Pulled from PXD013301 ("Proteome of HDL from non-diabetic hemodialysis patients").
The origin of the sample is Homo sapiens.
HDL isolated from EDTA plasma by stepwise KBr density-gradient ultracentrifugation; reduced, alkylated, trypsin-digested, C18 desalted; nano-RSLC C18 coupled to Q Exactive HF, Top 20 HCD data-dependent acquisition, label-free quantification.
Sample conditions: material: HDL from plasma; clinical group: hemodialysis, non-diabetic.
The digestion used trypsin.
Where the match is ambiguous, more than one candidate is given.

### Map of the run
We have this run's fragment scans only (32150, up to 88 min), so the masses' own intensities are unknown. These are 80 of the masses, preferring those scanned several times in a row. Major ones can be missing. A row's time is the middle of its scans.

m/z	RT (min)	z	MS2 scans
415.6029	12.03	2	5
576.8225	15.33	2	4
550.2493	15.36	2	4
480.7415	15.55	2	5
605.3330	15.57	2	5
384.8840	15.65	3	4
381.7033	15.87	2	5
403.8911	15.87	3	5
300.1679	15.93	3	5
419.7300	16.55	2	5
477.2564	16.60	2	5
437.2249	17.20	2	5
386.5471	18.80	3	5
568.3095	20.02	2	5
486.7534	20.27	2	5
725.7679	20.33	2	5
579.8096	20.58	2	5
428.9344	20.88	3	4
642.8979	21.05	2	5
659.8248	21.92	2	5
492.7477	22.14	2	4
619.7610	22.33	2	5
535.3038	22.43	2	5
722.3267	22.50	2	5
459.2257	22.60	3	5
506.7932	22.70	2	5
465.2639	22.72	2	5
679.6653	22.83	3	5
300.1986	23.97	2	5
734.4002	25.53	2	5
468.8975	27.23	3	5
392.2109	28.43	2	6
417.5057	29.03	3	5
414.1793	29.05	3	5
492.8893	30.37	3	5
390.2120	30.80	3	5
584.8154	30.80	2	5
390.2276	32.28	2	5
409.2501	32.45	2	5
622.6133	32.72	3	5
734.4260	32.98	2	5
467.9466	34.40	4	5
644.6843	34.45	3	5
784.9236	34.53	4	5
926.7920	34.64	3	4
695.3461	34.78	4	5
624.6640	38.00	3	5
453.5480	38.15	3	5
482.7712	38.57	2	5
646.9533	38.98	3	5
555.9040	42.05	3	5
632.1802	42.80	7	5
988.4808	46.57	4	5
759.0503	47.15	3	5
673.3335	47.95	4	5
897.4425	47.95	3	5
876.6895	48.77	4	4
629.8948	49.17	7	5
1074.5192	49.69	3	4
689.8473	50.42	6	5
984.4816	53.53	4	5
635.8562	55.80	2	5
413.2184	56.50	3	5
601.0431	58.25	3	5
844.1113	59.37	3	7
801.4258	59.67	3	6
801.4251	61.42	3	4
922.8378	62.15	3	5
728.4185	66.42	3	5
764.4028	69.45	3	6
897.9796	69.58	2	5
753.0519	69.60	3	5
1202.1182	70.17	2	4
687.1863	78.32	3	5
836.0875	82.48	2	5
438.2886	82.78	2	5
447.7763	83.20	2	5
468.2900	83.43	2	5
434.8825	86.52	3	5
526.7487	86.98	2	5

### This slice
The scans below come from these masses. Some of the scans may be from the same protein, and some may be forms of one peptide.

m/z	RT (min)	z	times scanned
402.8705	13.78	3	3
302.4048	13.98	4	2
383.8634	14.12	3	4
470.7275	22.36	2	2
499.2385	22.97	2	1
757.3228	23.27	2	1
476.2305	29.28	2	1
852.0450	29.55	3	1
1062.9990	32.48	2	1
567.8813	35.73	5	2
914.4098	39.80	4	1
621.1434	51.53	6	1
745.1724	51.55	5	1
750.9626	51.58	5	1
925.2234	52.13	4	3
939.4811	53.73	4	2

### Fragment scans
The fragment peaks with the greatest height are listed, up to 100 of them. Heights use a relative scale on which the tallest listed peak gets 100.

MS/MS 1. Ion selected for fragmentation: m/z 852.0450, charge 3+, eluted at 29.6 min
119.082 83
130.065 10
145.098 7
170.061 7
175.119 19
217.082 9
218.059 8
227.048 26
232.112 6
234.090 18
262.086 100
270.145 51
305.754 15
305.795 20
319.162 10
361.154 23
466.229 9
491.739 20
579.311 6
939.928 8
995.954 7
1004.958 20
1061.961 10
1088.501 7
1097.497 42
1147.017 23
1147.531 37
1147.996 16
First choice: TC(+57.02)VADESAENC(+57.02)DKSLH(+57.02)TLFGDK, probability 15%; else TC(+57.02)VADESAENC(+57.02)DK(+57.02)SLHTLFGDK, probability 10%; else TC(+57.02)VADESAE(+57.02)NC(+57.02)DKSLHTLFGDK, probability 5%
The site of the modification is ambiguous.
Protein: Albumin (ALB, P02768), if the peptide is right
Ion assignments for the first candidate: 217.082 internal-ES; 234.090 a2; 262.086 b2; 319.162 y3; 361.154 b3; 466.229 y4; 579.311 y5; 939.928 y16++; 995.954 y17-NH3++; 1061.961 y18++; 1088.501 y19-H2O++; 1097.497 y19++; 1147.017 b20++

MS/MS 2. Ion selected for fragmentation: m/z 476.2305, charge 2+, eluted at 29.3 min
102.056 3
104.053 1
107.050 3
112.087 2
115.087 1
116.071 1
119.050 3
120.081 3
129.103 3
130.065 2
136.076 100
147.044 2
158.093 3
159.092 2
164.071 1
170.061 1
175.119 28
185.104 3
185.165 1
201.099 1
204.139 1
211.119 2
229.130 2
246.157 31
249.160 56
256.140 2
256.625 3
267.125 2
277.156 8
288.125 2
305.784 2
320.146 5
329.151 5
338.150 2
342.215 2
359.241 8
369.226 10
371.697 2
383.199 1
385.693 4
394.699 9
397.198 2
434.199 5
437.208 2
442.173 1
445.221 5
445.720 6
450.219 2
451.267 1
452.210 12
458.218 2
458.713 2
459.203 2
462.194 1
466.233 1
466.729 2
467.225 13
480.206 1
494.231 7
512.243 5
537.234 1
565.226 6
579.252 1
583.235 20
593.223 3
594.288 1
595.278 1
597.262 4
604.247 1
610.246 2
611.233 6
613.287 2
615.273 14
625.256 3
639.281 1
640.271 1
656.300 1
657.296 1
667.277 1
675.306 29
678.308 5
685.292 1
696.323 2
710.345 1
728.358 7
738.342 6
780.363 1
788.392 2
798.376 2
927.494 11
First choice: YLYEIAR + an aluminium ion in place of three protons (+23.958 Da) (site open), probability 90%
Protein: Albumin (ALB, P02768)
Ion assignments: 112.087 imm R-NH3; 136.076 imm Y; 158.093 y1-NH3; 175.119 y1; 229.130 y2-NH3; 246.157 y2; 249.160 a2; 256.625 y4++; 277.156 b2; 329.151 y5-H2O++; 342.215 y3-NH3; 359.241 y3; 385.693 y6-H2O++; 394.699 y6++; 467.225 prec-H2O++; 494.231 y4-H2O; 512.243 y4; 565.226 a4; 593.223 b4; 657.296 y5-H2O; 675.306 y5; 788.392 y6

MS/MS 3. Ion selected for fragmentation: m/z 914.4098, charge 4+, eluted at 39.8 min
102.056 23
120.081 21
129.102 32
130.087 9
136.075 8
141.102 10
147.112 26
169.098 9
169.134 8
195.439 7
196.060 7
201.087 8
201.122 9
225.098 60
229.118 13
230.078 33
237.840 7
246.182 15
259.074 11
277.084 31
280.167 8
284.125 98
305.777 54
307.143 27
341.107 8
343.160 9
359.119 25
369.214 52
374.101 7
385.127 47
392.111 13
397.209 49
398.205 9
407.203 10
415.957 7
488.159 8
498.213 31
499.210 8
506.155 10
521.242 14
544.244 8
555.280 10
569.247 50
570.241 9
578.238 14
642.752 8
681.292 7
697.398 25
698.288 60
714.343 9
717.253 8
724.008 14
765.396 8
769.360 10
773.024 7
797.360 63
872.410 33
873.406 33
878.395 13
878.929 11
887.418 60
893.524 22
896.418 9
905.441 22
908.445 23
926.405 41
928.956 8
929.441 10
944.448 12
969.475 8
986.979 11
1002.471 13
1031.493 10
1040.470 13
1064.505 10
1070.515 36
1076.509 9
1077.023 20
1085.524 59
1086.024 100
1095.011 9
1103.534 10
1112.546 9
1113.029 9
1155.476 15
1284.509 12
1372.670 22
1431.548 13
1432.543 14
First choice: SHC(+57.02)IAEVENDEM(+15.99)PADLPSLAADFVESK(+162.05)DVC(+57.02)K, probability 85%
Protein: Albumin (ALB, P02768)
Ion assignments: 102.056 imm E; 120.081 imm F; 129.102 y1-H2O; 130.087 y1-NH3; 147.112 y1; 225.098 b2; 284.125 internal-PAD; 307.143 y2; 341.107 internal-END-H2O; 343.160 y7+++; 359.119 internal-END; 369.214 internal-PSLA; 374.101 internal-DEM(+15.99)-H2O; 385.127 b3; 392.111 internal-DEM(+15.99); 397.209 internal-PADL; 488.159 internal-ENDE; 498.213 b4; 506.155 internal-NDEM(+15.99); 521.242 y4; 555.280 internal-PSLAAD; 569.247 b5; 578.238 b10++; 642.752 b11++; 698.288 b6; 769.360 a7; 797.360 b7; 872.410 y22+++; 905.441 y15-H2O++; 926.405 b8; 1103.534 y19-H2O++; 1112.546 y19++; 1155.476 b10; 1284.509 b11; 1431.548 b12; 1432.543 b12 iso1

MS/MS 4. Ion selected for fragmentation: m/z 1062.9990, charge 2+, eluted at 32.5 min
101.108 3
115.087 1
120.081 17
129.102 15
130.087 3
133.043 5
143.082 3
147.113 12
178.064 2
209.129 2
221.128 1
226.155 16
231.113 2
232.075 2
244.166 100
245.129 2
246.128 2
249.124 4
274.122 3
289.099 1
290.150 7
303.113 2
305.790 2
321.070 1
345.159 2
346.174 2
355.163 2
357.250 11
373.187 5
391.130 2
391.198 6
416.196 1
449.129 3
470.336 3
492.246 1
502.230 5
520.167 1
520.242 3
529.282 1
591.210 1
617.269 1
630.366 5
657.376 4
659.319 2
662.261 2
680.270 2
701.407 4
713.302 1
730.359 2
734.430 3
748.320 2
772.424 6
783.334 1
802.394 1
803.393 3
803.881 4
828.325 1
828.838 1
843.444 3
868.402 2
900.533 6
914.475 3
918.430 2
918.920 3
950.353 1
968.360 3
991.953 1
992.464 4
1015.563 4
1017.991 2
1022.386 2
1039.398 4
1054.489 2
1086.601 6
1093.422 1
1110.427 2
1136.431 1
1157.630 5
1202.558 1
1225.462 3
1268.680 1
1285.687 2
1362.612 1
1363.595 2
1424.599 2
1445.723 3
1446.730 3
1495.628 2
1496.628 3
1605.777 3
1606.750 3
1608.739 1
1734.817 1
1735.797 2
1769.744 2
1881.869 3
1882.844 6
First choice: AAFTEC(+57.02)C(+57.02)QAADKAAC(+57.02)LLPK, probability 99%
Protein: Albumin (ALB, P02768)
Ion assignments: 101.108 imm K; 115.087 a2; 120.081 imm F; 129.102 y1-H2O; 130.087 y1-NH3; 133.043 imm C(cam); 143.082 b2; 147.113 y1; 221.128 internal-FT-CO; 226.155 y2-H2O; 231.113 internal-FT-H2O; 232.075 internal-AC(+57.02); 244.166 y2; 246.128 internal-C(+57.02)L-CO; 249.124 internal-FT; 274.122 internal-C(+57.02)L; 289.099 internal-C(+57.02)Q; 290.150 b3; 303.113 internal-AAC(+57.02); 321.070 internal-C(+57.02)C(+57.02); 345.159 internal-AC(+57.02)L; 357.250 y3; 373.187 b4-H2O; 391.130 internal-TEC(+57.02); 391.198 b4; 416.196 internal-AAC(+57.02)L; 449.129 internal-C(+57.02)C(+57.02)Q; 470.336 y4; 492.246 a5; 502.230 b5-H2O; 520.167 internal-C(+57.02)C(+57.02)QA; 520.242 b5; 630.366 y5; 662.261 b6-H2O; 680.270 b6; 701.407 y6; 748.320 b14++; 803.393 y14++; 828.325 b15++; 900.533 y8; 918.430 y16++; 950.353 b8-H2O; 968.360 b8; 991.953 y17++; 1015.563 y9; 1022.386 b9-NH3; 1039.398 b9; 1054.489 prec-NH3++; 1086.601 y10; 1093.422 b10-NH3; 1110.427 b10; 1157.630 y11; 1225.462 b11; 1268.680 y12-NH3; 1285.687 y12; 1424.599 b13; 1445.723 y13; 1446.730 y13 iso1; 1495.628 b14; 1496.628 b14 iso1; 1605.777 y14; 1734.817 y15

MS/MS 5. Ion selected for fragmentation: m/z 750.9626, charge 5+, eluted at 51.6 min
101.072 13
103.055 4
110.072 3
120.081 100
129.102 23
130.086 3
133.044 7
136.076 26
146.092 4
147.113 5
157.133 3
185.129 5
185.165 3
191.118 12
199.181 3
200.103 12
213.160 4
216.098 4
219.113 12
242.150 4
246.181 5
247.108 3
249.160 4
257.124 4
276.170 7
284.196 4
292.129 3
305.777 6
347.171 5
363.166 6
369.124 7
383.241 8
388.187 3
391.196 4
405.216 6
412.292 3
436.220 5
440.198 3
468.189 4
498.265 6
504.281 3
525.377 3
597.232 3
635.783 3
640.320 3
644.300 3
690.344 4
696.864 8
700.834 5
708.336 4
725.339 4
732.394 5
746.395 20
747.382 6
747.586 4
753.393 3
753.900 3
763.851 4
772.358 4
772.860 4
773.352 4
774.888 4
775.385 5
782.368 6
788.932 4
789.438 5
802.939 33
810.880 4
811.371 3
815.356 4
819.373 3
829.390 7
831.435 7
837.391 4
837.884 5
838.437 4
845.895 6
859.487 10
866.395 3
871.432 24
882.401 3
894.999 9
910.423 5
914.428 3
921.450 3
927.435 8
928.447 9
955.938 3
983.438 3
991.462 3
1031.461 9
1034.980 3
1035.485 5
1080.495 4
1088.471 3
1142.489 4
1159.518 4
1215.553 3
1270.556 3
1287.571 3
First choice: unassigned

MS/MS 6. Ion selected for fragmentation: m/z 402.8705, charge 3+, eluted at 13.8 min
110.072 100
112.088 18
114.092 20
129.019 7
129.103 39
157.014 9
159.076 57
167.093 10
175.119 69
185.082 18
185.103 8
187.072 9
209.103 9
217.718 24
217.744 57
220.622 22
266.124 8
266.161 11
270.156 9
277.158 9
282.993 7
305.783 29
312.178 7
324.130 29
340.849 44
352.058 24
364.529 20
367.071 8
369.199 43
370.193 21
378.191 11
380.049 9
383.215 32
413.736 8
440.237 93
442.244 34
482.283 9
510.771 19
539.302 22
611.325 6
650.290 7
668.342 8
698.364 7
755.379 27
First choice: DAHKSEVAH(+57.02)R, probability 90%
Protein: Albumin (ALB, P02768)
Ion assignments: 110.072 imm H; 112.088 imm R-NH3; 159.076 a2; 175.119 y1; 185.103 y2++; 187.072 b2; 209.103 internal-AH; 220.622 y3++; 266.124 internal-AH(+57.02); 266.161 internal-HK; 270.156 y4++; 324.130 b3; 340.849 y8+++; 364.529 y9+++; 369.199 y2; 378.191 y6++; 440.237 y3; 442.244 y7++; 510.771 y8++; 539.302 y4; 650.290 b6-H2O; 668.342 y5; 755.379 y6

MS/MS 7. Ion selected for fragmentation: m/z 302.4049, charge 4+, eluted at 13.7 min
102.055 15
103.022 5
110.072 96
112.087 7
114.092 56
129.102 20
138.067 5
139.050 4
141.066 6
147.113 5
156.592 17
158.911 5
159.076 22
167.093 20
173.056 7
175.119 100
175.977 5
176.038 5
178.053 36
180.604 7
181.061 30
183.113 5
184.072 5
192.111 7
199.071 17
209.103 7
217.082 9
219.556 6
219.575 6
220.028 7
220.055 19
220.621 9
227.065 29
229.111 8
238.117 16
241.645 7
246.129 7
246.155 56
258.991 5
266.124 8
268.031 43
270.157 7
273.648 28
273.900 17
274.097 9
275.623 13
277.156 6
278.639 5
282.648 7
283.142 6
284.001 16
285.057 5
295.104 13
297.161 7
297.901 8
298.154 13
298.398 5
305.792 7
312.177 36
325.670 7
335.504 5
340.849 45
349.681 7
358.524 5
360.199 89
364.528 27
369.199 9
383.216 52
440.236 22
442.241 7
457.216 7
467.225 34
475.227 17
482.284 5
First choice: DAHK(+57.02)SEVAHR, probability 35%; else (+57.02)-DAHKSEVAHR, probability 15%; else DAH(+57.02)KSEVAHR, probability 10%; else D(+57.02)AHKSEVAHR, probability 5%
The site of the modification is ambiguous.
Protein: Albumin (ALB, P02768), if the peptide is right
Ion assignments for the first candidate: 102.055 imm E; 110.072 imm H; 112.087 imm R-NH3; 156.592 y2++; 159.076 a2; 175.119 y1; 192.111 y3++; 241.645 y4++; 273.648 y9++++; 273.900 y9++++ iso1; 297.161 y5-H2O++; 297.901 prec-H2O++++; 312.177 y2; 340.849 y8+++; 349.681 y6++; 364.528 y9+++; 383.216 y3; 442.241 y7++; 482.284 y4

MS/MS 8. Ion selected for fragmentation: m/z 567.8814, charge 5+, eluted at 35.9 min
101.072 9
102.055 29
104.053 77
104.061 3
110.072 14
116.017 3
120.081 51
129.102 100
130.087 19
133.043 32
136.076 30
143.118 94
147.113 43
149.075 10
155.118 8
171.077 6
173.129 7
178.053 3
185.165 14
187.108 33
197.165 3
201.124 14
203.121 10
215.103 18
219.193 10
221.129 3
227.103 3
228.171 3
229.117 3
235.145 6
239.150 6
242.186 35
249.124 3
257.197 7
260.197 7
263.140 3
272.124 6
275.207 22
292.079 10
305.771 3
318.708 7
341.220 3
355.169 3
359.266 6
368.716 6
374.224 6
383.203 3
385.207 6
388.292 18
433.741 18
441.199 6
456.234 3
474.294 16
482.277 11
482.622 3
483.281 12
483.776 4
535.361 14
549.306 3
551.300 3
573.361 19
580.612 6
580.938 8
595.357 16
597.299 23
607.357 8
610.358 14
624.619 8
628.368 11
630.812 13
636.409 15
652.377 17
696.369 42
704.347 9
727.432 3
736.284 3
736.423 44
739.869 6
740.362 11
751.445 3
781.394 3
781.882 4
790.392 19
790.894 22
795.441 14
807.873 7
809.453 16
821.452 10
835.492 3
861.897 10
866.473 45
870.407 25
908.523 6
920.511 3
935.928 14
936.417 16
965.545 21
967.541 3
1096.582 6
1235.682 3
First choice: (+57.02)-LVRPEVDVMC(+57.02)TAFHDNEETFLKK, probability 45%; else LVRPE(+57.02)VDVMC(+57.02)TAFHDNEETFLKK, probability 25%
The site of the modification is ambiguous.
Protein: Albumin (ALB, P02768), if the peptide is right
Ion assignments for the first candidate: 102.055 imm E; 104.053 imm M; 110.072 imm H; 120.081 imm F; 129.102 y1-H2O; 130.087 y1-NH3; 133.043 imm C(cam); 143.118 a1; 147.113 y1; 187.108 internal-VD-CO; 201.124 internal-EV-CO; 215.103 internal-VD; 221.129 internal-TF-CO; 227.103 internal-PE; 229.117 internal-EV; 242.186 a2; 249.124 internal-TF; 257.197 y2-H2O; 275.207 y2; 292.079 internal-MC(+57.02); 318.708 y5++; 374.224 y6-H2O++; 383.203 internal-RPE; 388.292 y3; 433.741 b7++; 441.199 internal-PEVD; 535.361 y4; 580.612 y14+++; 630.812 y10++; 636.409 y5; 652.377 b5; 704.347 y11++; 739.869 y12++; 751.445 b6; 781.394 y13-H2O++; 781.882 y13-NH3++; 790.392 y13++; 790.894 y13++ iso1; 861.897 y14-NH3++; 866.473 b7; 870.407 y14++; 935.928 y15++; 965.545 b8; 1096.582 b9

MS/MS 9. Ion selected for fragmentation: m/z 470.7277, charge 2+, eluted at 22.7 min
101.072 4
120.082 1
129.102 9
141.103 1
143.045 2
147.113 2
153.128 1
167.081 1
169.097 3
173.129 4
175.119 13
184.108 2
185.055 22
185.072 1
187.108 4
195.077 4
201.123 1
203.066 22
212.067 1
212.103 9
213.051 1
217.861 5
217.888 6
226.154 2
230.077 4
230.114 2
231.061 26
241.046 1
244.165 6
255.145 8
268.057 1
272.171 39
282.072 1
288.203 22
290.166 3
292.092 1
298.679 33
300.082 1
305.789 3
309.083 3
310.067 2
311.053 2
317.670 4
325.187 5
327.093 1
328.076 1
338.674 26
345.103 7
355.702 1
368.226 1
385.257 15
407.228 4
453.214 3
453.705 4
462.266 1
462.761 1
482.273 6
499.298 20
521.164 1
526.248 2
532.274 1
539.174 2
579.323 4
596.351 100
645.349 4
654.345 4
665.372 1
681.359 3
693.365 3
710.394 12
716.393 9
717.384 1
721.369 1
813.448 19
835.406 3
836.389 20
First choice: DDNPNLPR, probability 99%
Protein: Albumin (ALB, P02768)
Ion assignments: 175.119 y1; 184.108 internal-NP-CO; 203.066 a2; 212.103 internal-NP; 213.051 b2-H2O; 230.077 internal-DN; 231.061 b2; 255.145 y2-NH3; 272.171 y2; 290.166 y5-NH3++; 298.679 y5++; 325.187 internal-PNL; 327.093 b3-H2O; 328.076 b3-NH3; 345.103 b3; 355.702 y6++; 368.226 y3-NH3; 385.257 y3; 482.273 y4-NH3; 499.298 y4; 539.174 b5-NH3; 579.323 y5-NH3; 596.351 y5; 693.365 y6-NH3; 710.394 y6

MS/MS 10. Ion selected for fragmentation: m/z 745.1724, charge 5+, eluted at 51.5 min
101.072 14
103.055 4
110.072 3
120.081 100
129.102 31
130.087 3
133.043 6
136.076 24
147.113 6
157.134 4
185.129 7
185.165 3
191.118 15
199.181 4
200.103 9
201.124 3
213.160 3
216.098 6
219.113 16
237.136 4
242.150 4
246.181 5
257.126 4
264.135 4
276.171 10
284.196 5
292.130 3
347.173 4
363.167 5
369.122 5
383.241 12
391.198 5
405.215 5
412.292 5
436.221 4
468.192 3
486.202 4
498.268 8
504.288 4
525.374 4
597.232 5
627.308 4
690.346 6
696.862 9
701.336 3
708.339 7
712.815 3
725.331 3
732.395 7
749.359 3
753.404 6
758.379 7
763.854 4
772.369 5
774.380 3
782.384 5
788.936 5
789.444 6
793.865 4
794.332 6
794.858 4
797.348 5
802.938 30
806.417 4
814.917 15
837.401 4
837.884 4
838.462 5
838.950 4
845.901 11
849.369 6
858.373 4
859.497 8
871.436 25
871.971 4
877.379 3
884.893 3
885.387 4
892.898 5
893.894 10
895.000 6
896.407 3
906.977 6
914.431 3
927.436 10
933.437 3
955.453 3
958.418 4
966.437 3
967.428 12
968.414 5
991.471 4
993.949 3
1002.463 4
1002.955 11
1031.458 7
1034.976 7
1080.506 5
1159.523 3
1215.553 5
First choice: unassigned

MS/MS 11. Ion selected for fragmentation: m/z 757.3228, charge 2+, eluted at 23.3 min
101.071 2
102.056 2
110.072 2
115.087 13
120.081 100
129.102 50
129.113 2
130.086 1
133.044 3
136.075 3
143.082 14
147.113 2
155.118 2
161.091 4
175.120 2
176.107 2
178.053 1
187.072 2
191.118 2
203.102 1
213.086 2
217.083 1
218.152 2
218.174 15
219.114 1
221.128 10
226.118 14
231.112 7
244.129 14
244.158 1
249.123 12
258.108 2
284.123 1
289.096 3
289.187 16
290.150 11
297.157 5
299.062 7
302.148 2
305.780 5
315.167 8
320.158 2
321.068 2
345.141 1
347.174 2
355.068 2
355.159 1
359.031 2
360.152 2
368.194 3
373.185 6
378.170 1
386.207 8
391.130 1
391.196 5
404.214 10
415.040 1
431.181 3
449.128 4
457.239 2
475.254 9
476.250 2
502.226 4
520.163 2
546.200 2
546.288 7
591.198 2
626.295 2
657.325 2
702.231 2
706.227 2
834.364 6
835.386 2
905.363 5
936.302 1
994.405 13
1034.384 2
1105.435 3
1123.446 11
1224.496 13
Against scan 4, the neutral mass is about 611.35 Da lighter. The peaks in common include that scan's b2, b3 and b4. Moved by the same mass: that scan's y8 to 289.187 (y3 here), y9 to 404.214 (y4 here), y10 to 475.254 (y5 here), y11 to 546.288 (y6 here), y13 to 834.364 (y8 here).
First choice: AAFTEC(+57.02)C(+57.02)QAADKAA, probability 99%
Protein: Albumin (ALB, P02768)
Ion assignments: 101.071 imm Q; 102.056 imm E; 115.087 a2; 120.081 imm F; 133.044 imm C(cam); 143.082 b2; 161.091 y2; 187.072 internal-AD; 191.118 internal-AF-CO; 219.114 internal-AF; 221.128 internal-FT-CO; 231.112 internal-FT-H2O; 244.129 internal-DK; 249.123 internal-FT; 258.108 internal-AAD; 289.096 internal-C(+57.02)Q; 289.187 y3; 290.150 b3; 302.148 internal-AFT-H2O; 315.167 internal-ADK; 320.158 internal-AFT; 321.068 internal-C(+57.02)C(+57.02); 373.185 b4-H2O; 386.207 y4-H2O; 391.130 internal-TEC(+57.02); 391.196 b4; 404.214 y4; 449.128 internal-C(+57.02)C(+57.02)Q; 457.239 y5-H2O; 475.254 y5; 502.226 b5-H2O; 520.163 internal-C(+57.02)C(+57.02)QA; 546.288 y6; 657.325 y7-NH3; 834.364 y8; 994.405 y9; 1105.435 y10-H2O; 1123.446 y10; 1224.496 y11

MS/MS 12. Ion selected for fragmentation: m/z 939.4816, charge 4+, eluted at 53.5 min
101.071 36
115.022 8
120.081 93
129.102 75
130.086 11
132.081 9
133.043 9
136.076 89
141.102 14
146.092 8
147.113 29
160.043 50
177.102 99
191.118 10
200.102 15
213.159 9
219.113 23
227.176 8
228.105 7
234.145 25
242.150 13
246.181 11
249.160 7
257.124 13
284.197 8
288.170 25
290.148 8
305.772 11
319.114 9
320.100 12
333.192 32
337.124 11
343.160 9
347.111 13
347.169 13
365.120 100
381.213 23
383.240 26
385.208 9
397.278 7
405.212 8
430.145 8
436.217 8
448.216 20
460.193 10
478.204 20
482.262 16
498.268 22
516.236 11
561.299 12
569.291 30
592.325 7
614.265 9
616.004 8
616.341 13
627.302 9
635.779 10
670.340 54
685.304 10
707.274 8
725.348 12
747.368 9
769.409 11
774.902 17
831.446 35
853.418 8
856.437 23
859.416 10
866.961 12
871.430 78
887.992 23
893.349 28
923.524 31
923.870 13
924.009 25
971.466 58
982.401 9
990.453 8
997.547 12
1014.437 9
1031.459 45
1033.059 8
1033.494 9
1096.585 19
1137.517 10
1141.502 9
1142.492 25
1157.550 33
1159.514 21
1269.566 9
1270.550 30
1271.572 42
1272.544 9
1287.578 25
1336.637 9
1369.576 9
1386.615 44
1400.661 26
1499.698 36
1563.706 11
First choice: (+57.02)-FKDLGEENFKALVLIAFAQYLQQC(+57.02)PFEDHVK, probability 55%; else FK(+57.02)DLGEENFKALVLIAFAQYLQQC(+57.02)PFEDHVK, probability 15%
The site of the modification is ambiguous.
Protein: Albumin (ALB, P02768), if the peptide is right
Ion assignments for the first candidate: 101.071 imm Q; 120.081 imm F; 129.102 y1-H2O; 130.086 y1-NH3; 133.043 imm C(cam); 136.076 imm Y; 147.113 y1; 177.102 a1; 191.118 internal-AF-CO; 200.102 internal-AQ; 213.159 internal-LV; 219.113 internal-AF; 227.176 internal-LI; 242.150 internal-LQ; 246.181 y2; 257.124 internal-QQ; 284.197 internal-ALV; 290.148 internal-AFA; 333.192 b2; 347.169 internal-FAQ; 383.240 y3; 397.278 internal-ALVL; 405.212 internal-QYL; 436.217 y7++; 448.216 b3; 498.268 y4; 516.236 y8++; 561.299 b4; 592.325 b15+++; 616.004 b16+++; 616.341 b16+++ iso1; 627.302 y5; 635.779 y10-NH3++; 747.368 b6; 774.902 b13++; 831.446 b14++; 853.418 y7-H2O; 871.430 y7; 887.992 b15++; 923.524 b16++; 990.453 b8; 1014.437 y8-NH3; 1031.459 y8; 1096.585 b19++; 1137.517 b9; 1141.502 y9-H2O; 1142.492 y9-NH3; 1159.514 y9; 1269.566 y10-H2O; 1270.550 y10-NH3; 1287.578 y10; 1336.637 b11; 1400.661 y11; 1563.706 y12

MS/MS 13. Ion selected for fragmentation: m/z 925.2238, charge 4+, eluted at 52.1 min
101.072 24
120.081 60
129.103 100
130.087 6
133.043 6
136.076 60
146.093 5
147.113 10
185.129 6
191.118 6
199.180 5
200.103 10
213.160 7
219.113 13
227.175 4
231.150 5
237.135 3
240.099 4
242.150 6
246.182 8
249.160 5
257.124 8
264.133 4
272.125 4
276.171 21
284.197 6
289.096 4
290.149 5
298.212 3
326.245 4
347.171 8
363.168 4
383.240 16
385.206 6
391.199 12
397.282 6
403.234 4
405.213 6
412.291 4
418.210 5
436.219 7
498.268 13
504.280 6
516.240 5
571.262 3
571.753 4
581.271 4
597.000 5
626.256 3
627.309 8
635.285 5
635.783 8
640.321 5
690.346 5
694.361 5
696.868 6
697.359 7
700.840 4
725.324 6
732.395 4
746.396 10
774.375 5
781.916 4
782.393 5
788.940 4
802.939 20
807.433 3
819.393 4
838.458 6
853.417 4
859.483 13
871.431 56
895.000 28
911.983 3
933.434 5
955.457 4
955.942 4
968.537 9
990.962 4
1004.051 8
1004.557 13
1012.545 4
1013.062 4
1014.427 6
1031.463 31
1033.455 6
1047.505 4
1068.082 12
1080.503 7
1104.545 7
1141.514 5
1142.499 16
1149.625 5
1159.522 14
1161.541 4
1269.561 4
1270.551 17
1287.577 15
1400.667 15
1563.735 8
First choice: FKDLGEENFKALVLIAFAQYLQQC(+57.02)PFEDHVK, probability 99%
Protein: Albumin (ALB, P02768)
Ion assignments: 101.072 imm Q; 120.081 imm F; 129.103 y1-H2O; 130.087 y1-NH3; 133.043 imm C(cam); 136.076 imm Y; 147.113 y1; 185.129 internal-AL; 191.118 internal-AF-CO; 199.180 internal-LI-CO; 200.103 internal-AQ; 213.160 internal-LV; 219.113 internal-AF; 227.175 internal-LI; 237.135 internal-HV; 242.150 internal-LQ; 246.182 y2; 257.124 internal-QQ; 276.171 b2; 284.197 internal-ALV; 289.096 internal-QC(+57.02); 290.149 internal-AFA; 298.212 internal-LIA; 326.245 internal-LVL; 347.171 internal-FAQ; 363.168 internal-AQY; 383.240 y3; 391.199 b3; 397.282 internal-ALVL; 403.234 internal-IAFA; 405.213 internal-QYL; 412.291 internal-KALV; 418.210 internal-AFAQ; 436.219 y7++; 498.268 y4; 504.280 b4; 516.240 y8++; 571.262 y9-H2O++; 571.753 y9-NH3++; 597.000 b16+++; 626.256 internal-PFEDH; 627.309 y5; 635.285 y10-H2O++; 635.783 y10-NH3++; 640.321 b11++; 690.346 b6; 696.868 b12++; 700.840 y11++; 725.324 internal-PFEDHV; 746.396 b13++; 774.375 y6; 802.939 b14++; 819.393 b7; 853.417 y7-H2O; 859.483 b15++; 871.431 y7; 895.000 b16++; 933.434 b8; 955.457 y15++; 968.537 b17++; 990.962 y16++; 1004.051 b18++; 1004.557 b18++ iso1; 1014.427 y8-NH3; 1031.463 y8; 1047.505 y17++; 1068.082 b19++; 1080.503 b9; 1141.514 y9-H2O; 1142.499 y9-NH3; 1149.625 b20++; 1159.522 y9; 1269.561 y10-H2O; 1270.551 y10-NH3; 1287.577 y10; 1400.667 y11; 1563.735 y12

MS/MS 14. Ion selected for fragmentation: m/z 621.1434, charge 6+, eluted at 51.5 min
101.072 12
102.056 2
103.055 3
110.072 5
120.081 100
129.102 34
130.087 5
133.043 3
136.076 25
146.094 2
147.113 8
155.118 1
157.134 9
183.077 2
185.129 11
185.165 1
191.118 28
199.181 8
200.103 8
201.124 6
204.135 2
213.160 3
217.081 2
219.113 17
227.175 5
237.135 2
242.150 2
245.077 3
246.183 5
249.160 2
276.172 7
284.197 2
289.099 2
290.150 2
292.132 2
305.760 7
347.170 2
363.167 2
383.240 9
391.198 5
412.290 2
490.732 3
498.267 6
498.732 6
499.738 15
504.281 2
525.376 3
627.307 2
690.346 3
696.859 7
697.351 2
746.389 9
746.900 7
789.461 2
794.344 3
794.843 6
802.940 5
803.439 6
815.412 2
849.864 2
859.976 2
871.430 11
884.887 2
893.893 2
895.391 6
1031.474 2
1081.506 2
First choice: none found

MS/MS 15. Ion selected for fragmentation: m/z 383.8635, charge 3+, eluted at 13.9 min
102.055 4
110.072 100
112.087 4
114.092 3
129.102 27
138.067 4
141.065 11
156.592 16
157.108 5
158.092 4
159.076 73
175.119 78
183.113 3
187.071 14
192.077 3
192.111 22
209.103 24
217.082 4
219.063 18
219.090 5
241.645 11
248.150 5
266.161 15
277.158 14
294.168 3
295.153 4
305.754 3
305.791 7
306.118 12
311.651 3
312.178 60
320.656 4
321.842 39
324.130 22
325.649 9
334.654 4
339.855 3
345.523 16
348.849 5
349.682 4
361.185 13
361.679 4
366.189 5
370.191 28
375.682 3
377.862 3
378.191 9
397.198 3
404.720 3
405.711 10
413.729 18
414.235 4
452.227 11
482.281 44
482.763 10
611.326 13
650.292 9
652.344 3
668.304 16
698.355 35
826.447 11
Against scan 6, the neutral mass is about 57.02 Da lighter. Shared peaks include that scan's b2, b3 and y1. Shifted by that mass, divided by the ion's charge: that scan's y2 to 312.178, y2++ to 156.592, y3++ to 192.111, y4 to 482.281, y4++ to 241.645.
First choice: DAHKSEVAHR, probability 99%
Protein: Albumin (ALB, P02768)
Ion assignments: 102.055 imm E; 110.072 imm H; 112.087 imm R-NH3; 156.592 y2++; 157.108 y1-H2O; 158.092 y1-NH3; 159.076 a2; 175.119 y1; 187.071 b2; 192.111 y3++; 209.103 internal-AH; 217.082 internal-SE; 241.645 y4++; 266.161 internal-HK; 294.168 y2-H2O; 295.153 y2-NH3; 306.118 b3-H2O; 312.178 y2; 321.842 y8+++; 324.130 b3; 325.649 b6-H2O++; 334.654 b6++; 345.523 y9+++; 349.682 y6++; 366.189 y3-NH3; 377.862 prec-H2O+++; 378.191 prec-NH3+++; 404.720 y7-H2O++; 413.729 y7++; 452.227 b4; 482.281 y4; 611.326 y5; 650.292 b6-H2O; 668.304 b6; 698.355 y6; 826.447 y7

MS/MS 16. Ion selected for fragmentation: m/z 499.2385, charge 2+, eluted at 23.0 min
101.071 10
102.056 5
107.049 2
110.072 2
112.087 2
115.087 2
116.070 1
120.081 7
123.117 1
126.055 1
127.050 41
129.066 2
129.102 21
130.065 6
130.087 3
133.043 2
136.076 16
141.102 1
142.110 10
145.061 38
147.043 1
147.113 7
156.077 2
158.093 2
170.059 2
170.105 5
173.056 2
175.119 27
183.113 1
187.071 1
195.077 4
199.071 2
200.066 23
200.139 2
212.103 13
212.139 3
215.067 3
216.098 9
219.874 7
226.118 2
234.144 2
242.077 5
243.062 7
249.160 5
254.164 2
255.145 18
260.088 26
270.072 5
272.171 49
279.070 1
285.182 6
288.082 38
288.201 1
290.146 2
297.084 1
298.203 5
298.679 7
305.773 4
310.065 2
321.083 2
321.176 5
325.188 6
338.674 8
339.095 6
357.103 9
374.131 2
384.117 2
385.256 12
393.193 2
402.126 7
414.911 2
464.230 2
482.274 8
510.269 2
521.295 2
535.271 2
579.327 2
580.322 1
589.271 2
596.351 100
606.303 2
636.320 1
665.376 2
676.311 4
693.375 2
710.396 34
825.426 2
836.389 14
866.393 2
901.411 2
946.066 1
Relative to scan 9, the neutral mass is about 57.02 Da heavier. Recurring here: scan 9's y1, y2, y3, y5, y5++ and y6. Moved by the same mass: that scan's b2 to 288.082, b3 to 402.126.
First choice: (+57.02)-DDNPNLPR, probability 70%; else D(+57.02)DNPNLPR, probability 15%
The site of the modification is ambiguous.
Protein: Albumin (ALB, P02768)
Ion assignments for the first candidate: 112.087 imm R-NH3; 145.061 a1; 158.093 y1-NH3; 173.056 b1; 175.119 y1; 212.103 internal-NP; 255.145 y2-NH3; 260.088 a2; 270.072 b2-H2O; 272.171 y2; 288.082 b2; 298.679 y5++; 325.188 internal-PNL; 374.131 a3; 384.117 b3-H2O; 385.256 y3; 402.126 b3; 482.274 y4-NH3; 579.327 y5-NH3; 596.351 y5; 693.375 y6-NH3; 710.396 y6; 825.426 y7

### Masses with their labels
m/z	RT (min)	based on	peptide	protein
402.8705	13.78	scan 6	DAHKSEVAH(+57.02)R	ALB
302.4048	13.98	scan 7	DAHK(+57.02)SEVAHR (only a guess)	ALB, if the peptide is right
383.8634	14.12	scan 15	DAHKSEVAHR	ALB
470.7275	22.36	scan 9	DDNPNLPR	ALB
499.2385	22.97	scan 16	(+57.02)-DDNPNLPR (site uncertain)	ALB
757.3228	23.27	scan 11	AAFTEC(+57.02)C(+57.02)QAADKAA	ALB
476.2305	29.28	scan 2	YLYEIAR and an aluminium ion in place of three protons (+23.958 Da), position not fixed by the fragments	ALB
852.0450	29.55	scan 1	TC(+57.02)VADESAENC(+57.02)DKSLH(+57.02)TLFGDK (only a guess)	ALB, if the peptide is right
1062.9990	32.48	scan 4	AAFTEC(+57.02)C(+57.02)QAADKAAC(+57.02)LLPK	ALB
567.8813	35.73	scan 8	(+57.02)-LVRPEVDVMC(+57.02)TAFHDNEETFLKK (only a guess)	ALB, if the peptide is right
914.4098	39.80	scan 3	SHC(+57.02)IAEVENDEM(+15.99)PADLPSLAADFVESK(+162.05)DVC(+57.02)K	ALB
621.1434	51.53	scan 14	not assigned	-
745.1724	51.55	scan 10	not assigned	-
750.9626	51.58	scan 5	not assigned	-
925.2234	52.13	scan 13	FKDLGEENFKALVLIAFAQYLQQC(+57.02)PFEDHVK	ALB
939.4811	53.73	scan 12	(+57.02)-FKDLGEENFKALVLIAFAQYLQQC(+57.02)PFEDHVK (uncertain)	ALB, if the peptide is right

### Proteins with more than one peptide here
- Scans 2, 3, 4, 6, 9, 11, 13, 15 and 16: 7 peptides of Albumin (ALB, P02768). These scans cover residues 25-65, 131-138, 162-168, 187-205 and 311-341 of its 609 residues. Scans 1, 7, 8 and 12 may belong here too.